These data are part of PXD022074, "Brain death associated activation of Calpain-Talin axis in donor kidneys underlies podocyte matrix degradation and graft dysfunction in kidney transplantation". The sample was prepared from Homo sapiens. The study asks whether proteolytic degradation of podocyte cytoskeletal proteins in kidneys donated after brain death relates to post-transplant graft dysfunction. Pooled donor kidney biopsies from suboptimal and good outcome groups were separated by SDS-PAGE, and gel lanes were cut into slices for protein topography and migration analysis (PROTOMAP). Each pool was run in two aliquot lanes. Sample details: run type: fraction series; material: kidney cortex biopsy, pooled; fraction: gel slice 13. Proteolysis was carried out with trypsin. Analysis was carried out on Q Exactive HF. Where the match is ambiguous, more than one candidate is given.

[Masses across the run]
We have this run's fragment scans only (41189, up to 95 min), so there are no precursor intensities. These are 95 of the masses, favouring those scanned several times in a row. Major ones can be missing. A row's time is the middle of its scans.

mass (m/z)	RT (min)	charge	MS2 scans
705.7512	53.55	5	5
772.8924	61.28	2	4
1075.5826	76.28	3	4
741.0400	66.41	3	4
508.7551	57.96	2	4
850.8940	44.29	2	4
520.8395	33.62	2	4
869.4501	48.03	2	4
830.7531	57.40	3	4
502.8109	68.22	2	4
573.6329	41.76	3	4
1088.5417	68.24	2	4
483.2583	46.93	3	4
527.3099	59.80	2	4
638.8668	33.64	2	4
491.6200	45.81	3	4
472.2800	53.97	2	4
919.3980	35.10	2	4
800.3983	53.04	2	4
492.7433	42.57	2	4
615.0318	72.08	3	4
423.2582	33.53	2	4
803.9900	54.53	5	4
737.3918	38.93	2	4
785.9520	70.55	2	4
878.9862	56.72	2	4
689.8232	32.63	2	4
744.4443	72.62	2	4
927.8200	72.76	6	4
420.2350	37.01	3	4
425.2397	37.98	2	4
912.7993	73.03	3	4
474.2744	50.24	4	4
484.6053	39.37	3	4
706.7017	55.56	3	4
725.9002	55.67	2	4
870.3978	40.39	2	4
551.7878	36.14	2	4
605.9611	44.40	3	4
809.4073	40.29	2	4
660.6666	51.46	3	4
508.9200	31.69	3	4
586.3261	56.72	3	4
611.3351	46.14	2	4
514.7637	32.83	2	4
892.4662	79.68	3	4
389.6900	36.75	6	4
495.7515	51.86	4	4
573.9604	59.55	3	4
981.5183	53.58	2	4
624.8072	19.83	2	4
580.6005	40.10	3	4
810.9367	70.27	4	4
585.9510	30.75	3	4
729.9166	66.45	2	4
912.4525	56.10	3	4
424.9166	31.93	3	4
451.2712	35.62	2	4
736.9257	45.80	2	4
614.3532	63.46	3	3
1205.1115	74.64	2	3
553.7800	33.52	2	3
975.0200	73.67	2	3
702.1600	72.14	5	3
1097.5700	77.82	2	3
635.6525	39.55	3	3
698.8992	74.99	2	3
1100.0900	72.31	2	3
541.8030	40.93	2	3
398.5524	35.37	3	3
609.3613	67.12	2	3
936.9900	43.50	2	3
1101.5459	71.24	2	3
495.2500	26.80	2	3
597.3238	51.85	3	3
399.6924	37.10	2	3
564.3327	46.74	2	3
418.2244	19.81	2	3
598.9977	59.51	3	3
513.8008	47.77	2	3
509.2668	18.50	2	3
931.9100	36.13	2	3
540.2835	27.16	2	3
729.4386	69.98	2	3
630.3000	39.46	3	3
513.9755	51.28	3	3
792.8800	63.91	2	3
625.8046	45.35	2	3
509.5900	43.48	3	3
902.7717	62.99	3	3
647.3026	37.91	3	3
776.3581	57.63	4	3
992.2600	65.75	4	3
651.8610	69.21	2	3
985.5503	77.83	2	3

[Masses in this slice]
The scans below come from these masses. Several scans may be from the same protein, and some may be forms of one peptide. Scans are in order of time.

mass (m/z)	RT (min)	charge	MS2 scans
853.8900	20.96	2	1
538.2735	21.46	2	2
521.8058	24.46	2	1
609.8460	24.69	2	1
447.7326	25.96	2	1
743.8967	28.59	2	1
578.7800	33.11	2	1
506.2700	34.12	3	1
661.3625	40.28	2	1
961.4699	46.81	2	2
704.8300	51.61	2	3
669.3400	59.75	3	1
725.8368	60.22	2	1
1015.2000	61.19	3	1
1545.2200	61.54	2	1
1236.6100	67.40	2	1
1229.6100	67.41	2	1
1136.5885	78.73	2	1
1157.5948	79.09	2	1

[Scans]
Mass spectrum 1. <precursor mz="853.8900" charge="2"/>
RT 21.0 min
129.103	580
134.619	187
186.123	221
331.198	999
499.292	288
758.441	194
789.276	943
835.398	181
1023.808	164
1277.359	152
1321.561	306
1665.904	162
Leading candidate: GKAESSEDETSSPAPSK
Probability correct: 90%
Source protein: Rab-interacting lysosomal protein (RILP, Q96NA2)
Interpreted peaks:
129.103	580 "y1-H2O"
134.619	187 "unknown"
186.123	221 "b2"
331.198	999 "y3"
499.292	288 "y5"
758.441	194 "unknown"
789.276	943 "unknown"
835.398	181 "unknown"
1023.808	164 "unknown"
1277.359	152 "unknown"
1321.561	306 "y13"
1665.904	162 "unknown"

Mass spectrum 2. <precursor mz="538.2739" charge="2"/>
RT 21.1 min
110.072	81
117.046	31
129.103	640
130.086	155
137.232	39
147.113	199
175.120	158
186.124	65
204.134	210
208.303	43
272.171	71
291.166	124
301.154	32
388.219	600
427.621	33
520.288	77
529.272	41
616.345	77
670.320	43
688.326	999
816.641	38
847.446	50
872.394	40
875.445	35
Leading candidate: SLRSEDPSGK
Probability correct: 90%
Source protein: Atypical kinase COQ8A, mitochondrial (COQ8A, Q8NI60)
Interpreted peaks:
110.072	81 "unknown"
117.046	31 "unknown"
129.103	640 "y1-H2O"
130.086	155 "y1-NH3"
137.232	39 "unknown"
147.113	199 "y1"
175.120	158 "unknown"
186.124	65 "y2-H2O"
204.134	210 "y2"
208.303	43 "unknown"
272.171	71 "unknown"
291.166	124 "y3"
301.154	32 "unknown"
388.219	600 "y4"
427.621	33 "unknown"
520.288	77 "unknown"
529.272	41 "precursor-H2O++"
616.345	77 "unknown"
670.320	43 "b6-H2O"
688.326	999 "b6"
816.641	38 "unknown"
847.446	50 "unknown"
872.394	40 "unknown"
875.445	35 "unknown"

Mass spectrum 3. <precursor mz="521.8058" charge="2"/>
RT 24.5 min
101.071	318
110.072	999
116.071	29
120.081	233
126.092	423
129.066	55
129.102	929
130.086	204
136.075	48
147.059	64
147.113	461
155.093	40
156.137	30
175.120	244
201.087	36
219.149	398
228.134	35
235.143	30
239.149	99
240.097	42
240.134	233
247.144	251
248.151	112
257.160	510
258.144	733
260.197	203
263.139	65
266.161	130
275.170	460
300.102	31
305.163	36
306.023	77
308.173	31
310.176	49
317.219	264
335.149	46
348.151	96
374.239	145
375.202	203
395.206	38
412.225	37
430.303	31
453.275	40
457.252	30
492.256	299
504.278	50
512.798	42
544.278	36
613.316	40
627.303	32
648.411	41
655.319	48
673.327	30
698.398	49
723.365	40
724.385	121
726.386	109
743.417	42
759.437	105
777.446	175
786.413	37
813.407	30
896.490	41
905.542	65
Leading candidate: HKEAFLK[+42.0106]K
Probability correct: 90%
Source protein: Dihydrolipoyllysine-residue succinyltransferase component of 2-oxoglutarate dehydrogenase complex, mitochondrial (DLST, P36957)
Interpreted peaks:
101.071	318 "unknown"
110.072	999 "immonium H"
116.071	29 "unknown"
120.081	233 "immonium F"
126.092	423 "immonium K(ac)-NH3"
129.066	55 "unknown"
129.102	929 "y1-H2O"
130.086	204 "y1-NH3"
136.075	48 "unknown"
147.059	64 "unknown"
147.113	461 "y1"
155.093	40 "unknown"
156.137	30 "unknown"
175.120	244 "unknown"
201.087	36 "unknown"
219.149	398 "unknown"
228.134	35 "unknown"
235.143	30 "unknown"
239.149	99 "unknown"
240.097	42 "unknown"
240.134	233 "unknown"
247.144	251 "unknown"
248.151	112 "b2-H2O"
257.160	510 "unknown"
258.144	733 "unknown"
260.197	203 "unknown"
263.139	65 "unknown"
266.161	130 "b2"
275.170	460 "unknown"
300.102	31 "unknown"
305.163	36 "unknown"
306.023	77 "unknown"
308.173	31 "unknown"
310.176	49 "unknown"
317.219	264 "y2"
335.149	46 "unknown"
348.151	96 "unknown"
374.239	145 "unknown"
375.202	203 "unknown"
395.206	38 "b3"
412.225	37 "unknown"
430.303	31 "y3"
453.275	40 "y7++"
457.252	30 "unknown"
492.256	299 "unknown"
504.278	50 "unknown"
512.798	42 "precursor-H2O++"
544.278	36 "unknown"
613.316	40 "b5"
627.303	32 "unknown"
648.411	41 "y5"
655.319	48 "unknown"
673.327	30 "unknown"
698.398	49 "a6"
723.365	40 "unknown"
724.385	121 "unknown"
726.386	109 "b6"
743.417	42 "unknown"
759.437	105 "y6-H2O"
777.446	175 "y6"
786.413	37 "unknown"
813.407	30 "unknown"
896.490	41 "b7"
905.542	65 "y7"

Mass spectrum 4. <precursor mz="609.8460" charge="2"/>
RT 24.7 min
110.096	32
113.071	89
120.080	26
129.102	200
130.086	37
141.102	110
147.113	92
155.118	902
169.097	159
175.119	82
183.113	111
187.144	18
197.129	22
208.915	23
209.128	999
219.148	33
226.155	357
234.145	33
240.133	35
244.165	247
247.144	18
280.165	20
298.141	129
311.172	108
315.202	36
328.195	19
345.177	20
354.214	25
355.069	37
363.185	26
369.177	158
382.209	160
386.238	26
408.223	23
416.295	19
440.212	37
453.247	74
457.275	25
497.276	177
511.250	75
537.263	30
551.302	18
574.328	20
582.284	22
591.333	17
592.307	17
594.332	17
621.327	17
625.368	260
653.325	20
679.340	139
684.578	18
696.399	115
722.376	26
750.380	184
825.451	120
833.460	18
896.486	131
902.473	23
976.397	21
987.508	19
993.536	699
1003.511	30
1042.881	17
Leading candidate: unknown

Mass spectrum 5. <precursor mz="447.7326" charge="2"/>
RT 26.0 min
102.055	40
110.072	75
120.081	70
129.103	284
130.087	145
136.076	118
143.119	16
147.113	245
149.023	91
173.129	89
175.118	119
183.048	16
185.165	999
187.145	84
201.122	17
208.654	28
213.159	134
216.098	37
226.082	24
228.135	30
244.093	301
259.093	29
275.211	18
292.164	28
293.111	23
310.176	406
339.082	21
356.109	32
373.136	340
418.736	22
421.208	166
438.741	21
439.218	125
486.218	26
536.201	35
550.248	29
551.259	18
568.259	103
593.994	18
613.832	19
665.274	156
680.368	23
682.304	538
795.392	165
Leading candidate: VINEEYK
Probability correct: 99%
Source protein: Histone-binding protein RBBP4 (RBBP4, Q09028) (or a close relative)
Interpreted peaks:
102.055	40 "immonium E"
110.072	75 "unknown"
120.081	70 "unknown"
129.103	284 "y1-H2O"
130.087	145 "y1-NH3"
136.076	118 "immonium Y"
143.119	16 "unknown"
147.113	245 "y1"
149.023	91 "unknown"
173.129	89 "unknown"
175.118	119 "unknown"
183.048	16 "unknown"
185.165	999 "a2"
187.145	84 "unknown"
201.122	17 "unknown"
208.654	28 "unknown"
213.159	134 "b2"
216.098	37 "int(NE-CO)"
226.082	24 "int(NE-H2O)"
228.135	30 "int(IN)"
244.093	301 "int(NE)"
259.093	29 "int(EE)"
275.211	18 "unknown"
292.164	28 "y2-H2O"
293.111	23 "int(EY)"
310.176	406 "y2"
339.082	21 "unknown"
356.109	32 "unknown"
373.136	340 "int(NEE)"
418.736	22 "unknown"
421.208	166 "y3-H2O"
438.741	21 "unknown"
439.218	125 "y3"
486.218	26 "int(INEE)"
536.201	35 "int(NEEY)"
550.248	29 "y4-H2O"
551.259	18 "unknown"
568.259	103 "y4"
593.994	18 "unknown"
613.832	19 "unknown"
665.274	156 "y5-NH3"
680.368	23 "unknown"
682.304	538 "y5"
795.392	165 "y6"

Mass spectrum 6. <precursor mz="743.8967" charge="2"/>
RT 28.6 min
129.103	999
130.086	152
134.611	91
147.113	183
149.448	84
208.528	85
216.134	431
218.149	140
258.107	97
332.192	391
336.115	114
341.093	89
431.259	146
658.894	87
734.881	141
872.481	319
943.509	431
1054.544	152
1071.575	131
Leading candidate: EASKQADVNLVNAK
Probability correct: 99%
Source protein: D-3-phosphoglycerate dehydrogenase (PHGDH, O43175)
Interpreted peaks:
129.103	999 "y1-H2O"
130.086	152 "y1-NH3"
134.611	91 "unknown"
147.113	183 "y1"
149.448	84 "unknown"
208.528	85 "unknown"
216.134	431 "int(SK)"
218.149	140 "y2"
258.107	97 "unknown"
332.192	391 "y3"
336.115	114 "unknown"
341.093	89 "unknown"
431.259	146 "y4"
658.894	87 "unknown"
734.881	141 "unknown"
872.481	319 "y8"
943.509	431 "y9"
1054.544	152 "y10-NH3"
1071.575	131 "y10"

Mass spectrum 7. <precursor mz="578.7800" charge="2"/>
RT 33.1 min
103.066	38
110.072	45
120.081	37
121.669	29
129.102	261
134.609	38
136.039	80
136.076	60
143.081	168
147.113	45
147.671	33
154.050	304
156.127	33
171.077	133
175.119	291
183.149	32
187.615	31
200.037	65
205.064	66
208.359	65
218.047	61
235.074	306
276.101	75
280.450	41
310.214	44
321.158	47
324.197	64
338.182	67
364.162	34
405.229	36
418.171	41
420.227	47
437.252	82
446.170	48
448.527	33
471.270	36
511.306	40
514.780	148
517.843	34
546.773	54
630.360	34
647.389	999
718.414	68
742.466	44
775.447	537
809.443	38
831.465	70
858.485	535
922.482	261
Leading candidate: SM[+15.9949]M[+15.9949]GAPIVYR
Probability correct: 99%
Source protein: Acyl-coenzyme A synthetase ACSM2B, mitochondrial (ACSM2B, Q68CK6) (or a close relative)
Interpreted peaks:
103.066	38 "unknown"
110.072	45 "unknown"
120.081	37 "unknown"
121.669	29 "unknown"
129.102	261 "unknown"
134.609	38 "unknown"
136.039	80 "unknown"
136.076	60 "immonium Y"
143.081	168 "unknown"
147.113	45 "unknown"
147.671	33 "unknown"
154.050	304 "unknown"
156.127	33 "unknown"
171.077	133 "b2-CH4SO"
175.119	291 "y1"
183.149	32 "unknown"
187.615	31 "unknown"
200.037	65 "unknown"
205.064	66 "int(M[+15.9949]G)"
208.359	65 "unknown"
218.047	61 "unknown"
235.074	306 "b2"
276.101	75 "int(M[+15.9949]GA)"
280.450	41 "unknown"
310.214	44 "int(PIV)"
321.158	47 "y2-NH3"
324.197	64 "y5++"
338.182	67 "y2"
364.162	34 "unknown"
405.229	36 "unknown"
418.171	41 "unknown"
420.227	47 "y3-NH3"
437.252	82 "y3"
446.170	48 "b5-CH4SO"
448.527	33 "unknown"
471.270	36 "unknown"
511.306	40 "unknown"
514.780	148 "unknown"
517.843	34 "unknown"
546.773	54 "unknown"
630.360	34 "y5-NH3"
647.389	999 "y5"
718.414	68 "unknown"
742.466	44 "unknown"
775.447	537 "y7"
809.443	38 "unknown"
831.465	70 "unknown"
858.485	535 "y8-CH4SO"
922.482	261 "y8"

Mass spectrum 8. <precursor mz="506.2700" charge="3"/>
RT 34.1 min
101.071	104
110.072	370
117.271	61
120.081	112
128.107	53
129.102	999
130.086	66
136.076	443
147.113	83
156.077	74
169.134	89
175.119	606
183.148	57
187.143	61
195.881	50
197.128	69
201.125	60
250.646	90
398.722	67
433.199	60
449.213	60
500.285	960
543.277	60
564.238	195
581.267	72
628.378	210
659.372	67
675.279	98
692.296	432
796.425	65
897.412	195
Leading candidate: unassigned

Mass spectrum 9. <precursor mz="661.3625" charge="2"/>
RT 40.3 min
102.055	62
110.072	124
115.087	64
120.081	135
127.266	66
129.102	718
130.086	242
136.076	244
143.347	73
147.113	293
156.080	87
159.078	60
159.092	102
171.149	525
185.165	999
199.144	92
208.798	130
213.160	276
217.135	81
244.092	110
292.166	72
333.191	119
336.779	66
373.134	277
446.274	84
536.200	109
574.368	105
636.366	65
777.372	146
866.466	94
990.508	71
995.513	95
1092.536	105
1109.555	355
Compared with scan 5, this peptide measures about 427.26 Da heavier. Recurring here: scan 5's b2 and y1. Moved by the same mass: that scan's y3 to 866.47 (y6 here), y4 to 995.51 (y7 here), y5 to 1109.56 (y8 here).
Leading candidate: VINEEYKIWK
Probability correct: 99%
Source protein: Histone-binding protein RBBP4 (RBBP4, Q09028) (or a close relative)
Interpreted peaks:
102.055	62 "immonium E"
110.072	124 "unknown"
115.087	64 "unknown"
120.081	135 "unknown"
127.266	66 "unknown"
129.102	718 "y1-H2O"
130.086	242 "y1-NH3"
136.076	244 "immonium Y"
143.347	73 "unknown"
147.113	293 "y1"
156.080	87 "unknown"
159.078	60 "unknown"
159.092	102 "immonium W"
171.149	525 "unknown"
185.165	999 "a2"
199.144	92 "unknown"
208.798	130 "unknown"
213.160	276 "b2"
217.135	81 "unknown"
244.092	110 "int(NE)"
292.166	72 "int(YK)"
333.191	119 "y2"
336.779	66 "unknown"
373.134	277 "int(NEE)"
446.274	84 "y3"
536.200	109 "int(NEEY)"
574.368	105 "y4"
636.366	65 "unknown"
777.372	146 "unknown"
866.466	94 "y6"
990.508	71 "unknown"
995.513	95 "y7"
1092.536	105 "y8-NH3"
1109.555	355 "y8"

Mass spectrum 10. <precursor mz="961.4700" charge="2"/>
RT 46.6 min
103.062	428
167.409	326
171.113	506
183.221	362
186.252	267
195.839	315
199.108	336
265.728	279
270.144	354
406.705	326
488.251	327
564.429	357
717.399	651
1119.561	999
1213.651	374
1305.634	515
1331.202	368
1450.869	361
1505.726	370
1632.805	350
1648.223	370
Leading candidate: TPAFAESVTEGDVRWEK
Probability correct: 90%
Source protein: Dihydrolipoyllysine-residue succinyltransferase component of 2-oxoglutarate dehydrogenase complex, mitochondrial (DLST, P36957)
Interpreted peaks:
103.062	428 "unknown"
167.409	326 "unknown"
171.113	506 "a2"
183.221	362 "unknown"
186.252	267 "unknown"
195.839	315 "unknown"
199.108	336 "b2"
265.728	279 "unknown"
270.144	354 "b3"
406.705	326 "unknown"
488.251	327 "b5"
564.429	357 "unknown"
717.399	651 "y5"
1119.561	999 "y9"
1213.651	374 "unknown"
1305.634	515 "y11"
1331.202	368 "unknown"
1450.869	361 "unknown"
1505.726	370 "y13"
1632.805	350 "unknown"
1648.223	370 "unknown"

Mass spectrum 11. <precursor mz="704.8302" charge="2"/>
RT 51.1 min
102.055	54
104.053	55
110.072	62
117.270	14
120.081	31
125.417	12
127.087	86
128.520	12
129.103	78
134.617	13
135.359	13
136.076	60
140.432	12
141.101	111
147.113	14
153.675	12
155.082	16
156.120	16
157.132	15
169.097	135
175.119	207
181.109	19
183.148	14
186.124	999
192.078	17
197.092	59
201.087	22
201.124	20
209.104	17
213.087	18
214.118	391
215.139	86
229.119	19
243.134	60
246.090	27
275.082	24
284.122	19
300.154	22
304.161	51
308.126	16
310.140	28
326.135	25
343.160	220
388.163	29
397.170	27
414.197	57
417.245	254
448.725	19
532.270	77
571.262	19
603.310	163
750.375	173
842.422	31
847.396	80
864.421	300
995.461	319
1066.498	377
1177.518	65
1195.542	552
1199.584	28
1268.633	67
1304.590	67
Leading candidate: NVEAMNFADIER
Probability correct: 99%
Source protein: Dihydrolipoyllysine-residue succinyltransferase component of 2-oxoglutarate dehydrogenase complex, mitochondrial (DLST, P36957)
Interpreted peaks:
102.055	54 "immonium E"
104.053	55 "immonium M"
110.072	62 "unknown"
117.270	14 "unknown"
120.081	31 "immonium F"
125.417	12 "unknown"
127.087	86 "unknown"
128.520	12 "unknown"
129.103	78 "unknown"
134.617	13 "unknown"
135.359	13 "unknown"
136.076	60 "unknown"
140.432	12 "unknown"
141.101	111 "unknown"
147.113	14 "unknown"
153.675	12 "unknown"
155.082	16 "unknown"
156.120	16 "unknown"
157.132	15 "unknown"
169.097	135 "unknown"
175.119	207 "y1"
181.109	19 "unknown"
183.148	14 "unknown"
186.124	999 "a2"
192.078	17 "unknown"
197.092	59 "b2-NH3"
201.087	22 "int(EA)"
201.124	20 "int(VE-CO)"
209.104	17 "unknown"
213.087	18 "unknown"
214.118	391 "b2"
215.139	86 "int(IE-CO)"
229.119	19 "int(VE)"
243.134	60 "int(IE)"
246.090	27 "int(MN)"
275.082	24 "unknown"
284.122	19 "unknown"
300.154	22 "int(VEA)"
304.161	51 "y2"
308.126	16 "unknown"
310.140	28 "unknown"
326.135	25 "b3-NH3"
343.160	220 "b3"
388.163	29 "unknown"
397.170	27 "b4-NH3"
414.197	57 "b4"
417.245	254 "y3"
448.725	19 "unknown"
532.270	77 "y4"
571.262	19 "unknown"
603.310	163 "y5"
750.375	173 "y6"
842.422	31 "unknown"
847.396	80 "y7-NH3"
864.421	300 "y7"
995.461	319 "y8"
1066.498	377 "y9"
1177.518	65 "y10-H2O"
1195.542	552 "y10"
1199.584	28 "unknown"
1268.633	67 "unknown"
1304.590	67 "unknown"

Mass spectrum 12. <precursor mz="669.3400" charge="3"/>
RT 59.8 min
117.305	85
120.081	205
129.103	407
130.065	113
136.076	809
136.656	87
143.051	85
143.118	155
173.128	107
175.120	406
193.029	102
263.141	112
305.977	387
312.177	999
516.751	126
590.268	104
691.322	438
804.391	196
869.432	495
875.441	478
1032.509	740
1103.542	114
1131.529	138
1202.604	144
Leading candidate: [+26.0157]-VEVRPMMYVALTYDHR
Probability correct: 70%
Source protein: Dihydrolipoyllysine-residue succinyltransferase component of 2-oxoglutarate dehydrogenase complex, mitochondrial (DLST, P36957), if the peptide is right
Interpreted peaks:
117.305	85 "unknown"
120.081	205 "unknown"
129.103	407 "unknown"
130.065	113 "unknown"
136.076	809 "immonium Y"
136.656	87 "unknown"
143.051	85 "unknown"
143.118	155 "unknown"
173.128	107 "unknown"
175.120	406 "y1"
193.029	102 "unknown"
263.141	112 "int(YV)"
305.977	387 "unknown"
312.177	999 "y2"
516.751	126 "b8++"
590.268	104 "y4"
691.322	438 "y5"
804.391	196 "y6"
869.432	495 "b7"
875.441	478 "y7"
1032.509	740 "b8"
1103.542	114 "unknown"
1131.529	138 "unknown"
1202.604	144 "b10"

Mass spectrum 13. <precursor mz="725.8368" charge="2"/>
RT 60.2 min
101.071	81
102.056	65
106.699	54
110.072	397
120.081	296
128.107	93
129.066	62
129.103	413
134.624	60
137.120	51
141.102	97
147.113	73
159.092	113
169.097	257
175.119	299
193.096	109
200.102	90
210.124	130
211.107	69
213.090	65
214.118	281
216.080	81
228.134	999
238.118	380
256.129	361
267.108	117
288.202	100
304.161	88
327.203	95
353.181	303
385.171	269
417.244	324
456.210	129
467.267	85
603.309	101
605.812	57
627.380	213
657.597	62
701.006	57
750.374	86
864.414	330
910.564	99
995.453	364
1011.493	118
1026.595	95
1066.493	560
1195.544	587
Relative to scan 11, the neutral mass is about 42.01 Da heavier. Recurring here: scan 11's y2, y3, y5, y6, y7, y8, y9 and y10. Shifted by that mass: that scan's b2 to 256.13, b3 to 385.17, b4 to 456.21.
Leading candidate: [+42.0106]-NVEAMNFADIER
Probability correct: 75%
Source protein: Dihydrolipoyllysine-residue succinyltransferase component of 2-oxoglutarate dehydrogenase complex, mitochondrial (DLST, P36957), if the peptide is right
Interpreted peaks:
101.071	81 "unknown"
102.056	65 "immonium E"
106.699	54 "unknown"
110.072	397 "unknown"
120.081	296 "immonium F"
128.107	93 "unknown"
129.066	62 "a1"
129.103	413 "unknown"
134.624	60 "unknown"
137.120	51 "unknown"
141.102	97 "unknown"
147.113	73 "unknown"
159.092	113 "unknown"
169.097	257 "unknown"
175.119	299 "y1"
193.096	109 "unknown"
200.102	90 "unknown"
210.124	130 "unknown"
211.107	69 "unknown"
213.090	65 "unknown"
214.118	281 "unknown"
216.080	81 "unknown"
228.134	999 "a2"
238.118	380 "b2-H2O"
256.129	361 "b2"
267.108	117 "unknown"
288.202	100 "unknown"
304.161	88 "y2"
327.203	95 "unknown"
353.181	303 "unknown"
385.171	269 "b3"
417.244	324 "y3"
456.210	129 "b4"
467.267	85 "unknown"
603.309	101 "y5"
605.812	57 "unknown"
627.380	213 "unknown"
657.597	62 "unknown"
701.006	57 "unknown"
750.374	86 "y6"
864.414	330 "y7"
910.564	99 "unknown"
995.453	364 "y8"
1011.493	118 "unknown"
1026.595	95 "unknown"
1066.493	560 "y9"
1195.544	587 "y10"

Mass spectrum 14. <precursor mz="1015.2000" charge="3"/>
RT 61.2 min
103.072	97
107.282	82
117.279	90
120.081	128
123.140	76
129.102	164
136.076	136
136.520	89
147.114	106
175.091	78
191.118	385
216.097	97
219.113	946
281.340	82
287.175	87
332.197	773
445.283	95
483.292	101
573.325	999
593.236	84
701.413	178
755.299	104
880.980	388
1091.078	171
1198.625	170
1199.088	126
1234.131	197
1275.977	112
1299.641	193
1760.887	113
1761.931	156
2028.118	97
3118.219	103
Leading candidate: no confident match

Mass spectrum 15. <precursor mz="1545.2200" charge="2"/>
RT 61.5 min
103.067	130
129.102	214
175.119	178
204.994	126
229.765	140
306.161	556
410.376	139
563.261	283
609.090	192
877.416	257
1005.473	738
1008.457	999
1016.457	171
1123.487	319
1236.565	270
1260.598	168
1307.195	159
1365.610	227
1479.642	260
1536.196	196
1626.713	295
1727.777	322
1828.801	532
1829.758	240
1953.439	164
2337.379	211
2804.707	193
Leading candidate: LKEAQNTC[+57.0215]AMLTTFNEIDMSNIQEMR picked at isotope +1
Probability correct: 90%
Source protein: Dihydrolipoyllysine-residue succinyltransferase component of 2-oxoglutarate dehydrogenase complex, mitochondrial (DLST, P36957)
Interpreted peaks:
103.067	130 "unknown"
129.102	214 "unknown"
175.119	178 "y1"
204.994	126 "unknown"
229.765	140 "unknown"
306.161	556 "y2"
410.376	139 "unknown"
563.261	283 "y4"
609.090	192 "unknown"
877.416	257 "y7"
1005.473	738 "unknown"
1008.457	999 "y8"
1016.457	171 "unknown"
1123.487	319 "y9"
1236.565	270 "y10"
1260.598	168 "b11"
1307.195	159 "unknown"
1365.610	227 "y11"
1479.642	260 "y12"
1536.196	196 "precursor-NH3++"
1626.713	295 "y13"
1727.777	322 "y14"
1828.801	532 "y15"
1829.758	240 "unknown"
1953.439	164 "unknown"
2337.379	211 "unknown"
2804.707	193 "unknown"

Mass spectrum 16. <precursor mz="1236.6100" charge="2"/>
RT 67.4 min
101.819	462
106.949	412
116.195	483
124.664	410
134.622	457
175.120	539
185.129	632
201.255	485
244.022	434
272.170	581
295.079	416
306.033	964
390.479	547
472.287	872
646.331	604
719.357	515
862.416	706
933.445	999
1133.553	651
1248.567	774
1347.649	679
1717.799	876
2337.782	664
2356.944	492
Leading candidate: AIVAGDEVIQEVDTVASEC[+71.0371]PSLR
Probability correct: 40%
Source protein: Acyl-coenzyme A synthetase ACSM2B, mitochondrial (ACSM2B, Q68CK6) (or a close relative), if the peptide is right
Interpreted peaks:
101.819	462 "unknown"
106.949	412 "unknown"
116.195	483 "unknown"
124.664	410 "unknown"
134.622	457 "unknown"
175.120	539 "y1"
185.129	632 "b2"
201.255	485 "unknown"
244.022	434 "unknown"
272.170	581 "unknown"
295.079	416 "unknown"
306.033	964 "unknown"
390.479	547 "unknown"
472.287	872 "y4"
646.331	604 "y5"
719.357	515 "unknown"
862.416	706 "y7"
933.445	999 "y8"
1133.553	651 "y10"
1248.567	774 "y11"
1347.649	679 "y12"
1717.799	876 "unknown"
2337.782	664 "unknown"
2356.944	492 "unknown"

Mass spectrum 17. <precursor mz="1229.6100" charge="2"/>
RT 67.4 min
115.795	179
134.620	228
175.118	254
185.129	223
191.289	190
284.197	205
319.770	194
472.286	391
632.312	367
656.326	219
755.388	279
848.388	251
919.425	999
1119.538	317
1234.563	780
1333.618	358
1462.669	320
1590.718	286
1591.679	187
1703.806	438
Leading candidate: AIVAGDEVIQEVDTVASEC[+57.0215]PSLR
Probability correct: 99%
Source protein: Acyl-coenzyme A synthetase ACSM2B, mitochondrial (ACSM2B, Q68CK6) (or a close relative)
Interpreted peaks:
115.795	179 "unknown"
134.620	228 "unknown"
175.118	254 "y1"
185.129	223 "b2"
191.289	190 "unknown"
284.197	205 "b3"
319.770	194 "unknown"
472.286	391 "y4"
632.312	367 "y5"
656.326	219 "b7"
755.388	279 "b8"
848.388	251 "y7"
919.425	999 "y8"
1119.538	317 "y10"
1234.563	780 "y11"
1333.618	358 "y12"
1462.669	320 "y13"
1590.718	286 "y14"
1591.679	187 "unknown"
1703.806	438 "y15"

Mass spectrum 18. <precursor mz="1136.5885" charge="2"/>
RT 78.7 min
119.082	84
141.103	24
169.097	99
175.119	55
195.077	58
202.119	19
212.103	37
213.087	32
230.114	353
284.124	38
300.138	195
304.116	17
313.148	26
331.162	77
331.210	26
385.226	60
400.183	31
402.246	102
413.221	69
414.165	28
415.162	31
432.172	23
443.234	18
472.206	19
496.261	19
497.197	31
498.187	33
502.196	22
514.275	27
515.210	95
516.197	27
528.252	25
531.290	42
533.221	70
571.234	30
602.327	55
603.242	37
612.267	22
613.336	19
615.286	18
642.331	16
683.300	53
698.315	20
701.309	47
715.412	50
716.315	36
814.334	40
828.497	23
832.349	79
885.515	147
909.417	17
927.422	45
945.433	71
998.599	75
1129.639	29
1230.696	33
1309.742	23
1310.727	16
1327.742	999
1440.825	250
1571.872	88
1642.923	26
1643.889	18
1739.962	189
Leading candidate: TQTSDPAMLPTMIGLLAEAGVR
Probability correct: 99%
Source protein: D-3-phosphoglycerate dehydrogenase (PHGDH, O43175)
Interpreted peaks:
119.082	84 "unknown"
141.103	24 "int(PA-CO)"
169.097	99 "int(PA)"
175.119	55 "y1"
195.077	58 "unknown"
202.119	19 "a2"
212.103	37 "b2-H2O"
213.087	32 "b2-NH3"
230.114	353 "b2"
284.124	38 "int(DPA)"
300.138	195 "int(PAM)"
304.116	17 "int(TSD)"
313.148	26 "b3-H2O"
331.162	77 "b3"
331.210	26 "y3"
385.226	60 "y4-NH3"
400.183	31 "b4-H2O"
402.246	102 "y4"
413.221	69 "int(PAML)"
414.165	28 "unknown"
415.162	31 "int(DPAM)"
432.172	23 "int(QTSD)"
443.234	18 "int(MLPT)"
472.206	19 "unknown"
496.261	19 "unknown"
497.197	31 "unknown"
498.187	33 "unknown"
502.196	22 "unknown"
514.275	27 "unknown"
515.210	95 "b5-H2O"
516.197	27 "b5-NH3"
528.252	25 "unknown"
531.290	42 "y5"
533.221	70 "b5"
571.234	30 "unknown"
602.327	55 "y6"
603.242	37 "unknown"
612.267	22 "b6-H2O"
613.336	19 "int(PTMIGL)"
615.286	18 "unknown"
642.331	16 "unknown"
683.300	53 "b7-H2O"
698.315	20 "unknown"
701.309	47 "b7"
715.412	50 "y7"
716.315	36 "unknown"
814.334	40 "b8-H2O"
828.497	23 "y8"
832.349	79 "b8"
885.515	147 "y9"
909.417	17 "unknown"
927.422	45 "b9-H2O"
945.433	71 "b9"
998.599	75 "y10"
1129.639	29 "y11"
1230.696	33 "y12"
1309.742	23 "y13-H2O"
1310.727	16 "y13-NH3"
1327.742	999 "y13"
1440.825	250 "y14"
1571.872	88 "y15"
1642.923	26 "y16"
1643.889	18 "unknown"
1739.962	189 "y17"

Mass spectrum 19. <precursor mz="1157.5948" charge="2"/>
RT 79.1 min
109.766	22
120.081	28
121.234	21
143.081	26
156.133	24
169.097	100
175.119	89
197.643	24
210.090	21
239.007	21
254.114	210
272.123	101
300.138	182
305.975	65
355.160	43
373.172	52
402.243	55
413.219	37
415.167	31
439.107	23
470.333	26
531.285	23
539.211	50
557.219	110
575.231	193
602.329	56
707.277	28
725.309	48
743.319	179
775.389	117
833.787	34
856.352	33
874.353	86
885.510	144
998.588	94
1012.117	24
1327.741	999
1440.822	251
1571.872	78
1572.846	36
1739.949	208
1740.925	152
Against scan 18, the neutral mass is about 42.01 Da heavier. Shared peaks include that scan's y5, y6, y9, y10, y13, y14, y15 and y17. Shifted by that mass: that scan's b2 to 272.12, b3 to 373.17, b5 to 575.23, b7 to 743.32, b8 to 874.35.
Leading candidate: [+42.0106]-TQTSDPAMLPTMIGLLAEAGVR
Probability correct: 90%
Source protein: D-3-phosphoglycerate dehydrogenase (PHGDH, O43175)
Interpreted peaks:
109.766	22 "unknown"
120.081	28 "unknown"
121.234	21 "unknown"
143.081	26 "unknown"
156.133	24 "unknown"
169.097	100 "int(PA)"
175.119	89 "y1"
197.643	24 "unknown"
210.090	21 "unknown"
239.007	21 "unknown"
254.114	210 "b2-H2O"
272.123	101 "b2"
300.138	182 "int(PAM)"
305.975	65 "unknown"
355.160	43 "b3-H2O"
373.172	52 "b3"
402.243	55 "y4"
413.219	37 "int(PAML)"
415.167	31 "int(DPAM)"
439.107	23 "unknown"
470.333	26 "unknown"
531.285	23 "y5"
539.211	50 "unknown"
557.219	110 "b5-H2O"
575.231	193 "b5"
602.329	56 "y6"
707.277	28 "unknown"
725.309	48 "b7-H2O"
743.319	179 "b7"
775.389	117 "unknown"
833.787	34 "unknown"
856.352	33 "b8-H2O"
874.353	86 "b8"
885.510	144 "y9"
998.588	94 "y10"
1012.117	24 "unknown"
1327.741	999 "y13"
1440.822	251 "y14"
1571.872	78 "y15"
1572.846	36 "unknown"
1739.949	208 "y17"
1740.925	152 "unknown"

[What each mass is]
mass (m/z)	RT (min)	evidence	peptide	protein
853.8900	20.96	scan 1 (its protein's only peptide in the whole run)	GKAESSEDETSSPAPSK	RILP (rests on one peptide)
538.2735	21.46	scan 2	SLRSEDPSGK	COQ8A
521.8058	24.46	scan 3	HKEAFLK[+42.0106]K	DLST
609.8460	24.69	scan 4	not assigned	-
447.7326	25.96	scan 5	VINEEYK	RBBP4 (or a close relative)
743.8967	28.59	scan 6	EASKQADVNLVNAK	PHGDH
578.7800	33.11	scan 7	SM[+15.9949]M[+15.9949]GAPIVYR	ACSM2B (or a close relative)
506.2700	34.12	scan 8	not assigned	-
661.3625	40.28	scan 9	VINEEYKIWK	RBBP4 (or a close relative)
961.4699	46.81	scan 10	TPAFAESVTEGDVRWEK	DLST
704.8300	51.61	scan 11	NVEAMNFADIER	DLST
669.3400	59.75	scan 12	[+26.0157]-VEVRPMMYVALTYDHR (uncertain)	DLST, if the peptide is right
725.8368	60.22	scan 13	[+42.0106]-NVEAMNFADIER (uncertain)	DLST, if the peptide is right
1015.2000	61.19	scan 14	not assigned	-
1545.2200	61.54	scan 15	LKEAQNTC[+57.0215]AMLTTFNEIDMSNIQEMR picked at isotope +1	DLST
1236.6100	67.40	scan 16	AIVAGDEVIQEVDTVASEC[+71.0371]PSLR (only a guess)	ACSM2B (or a close relative), if the peptide is right
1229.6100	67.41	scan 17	AIVAGDEVIQEVDTVASEC[+57.0215]PSLR	ACSM2B (or a close relative)
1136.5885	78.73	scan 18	TQTSDPAMLPTMIGLLAEAGVR	PHGDH
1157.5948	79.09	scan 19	[+42.0106]-TQTSDPAMLPTMIGLLAEAGVR	PHGDH

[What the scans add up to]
- Scans 3, 10, 11 and 15: 4 peptides of Dihydrolipoyllysine-residue succinyltransferase component of 2-oxoglutarate dehydrogenase complex, mitochondrial (DLST, P36957). These scans cover residues 75-91, 238-263, 266-273 and 334-345 of its 453 residues. Scans 12 and 13 may belong here too.
- Scans 5 and 9: 2 peptides of Histone-binding protein RBBP4 (RBBP4, Q09028). These scans cover residues 16-25 of its 425 residues. Each could also come from a close relative.
- Scans 6, 18 and 19: 2 peptides of D-3-phosphoglycerate dehydrogenase (PHGDH, O43175). These scans cover residues 381-394 and 470-491 of its 533 residues.
- Scans 7 and 17: 2 peptides of Acyl-coenzyme A synthetase ACSM2B, mitochondrial (ACSM2B, Q68CK6). These scans cover residues 156-178 and 307-316 of its 577 residues. Each could also come from a close relative. Scan 16 may belong here too.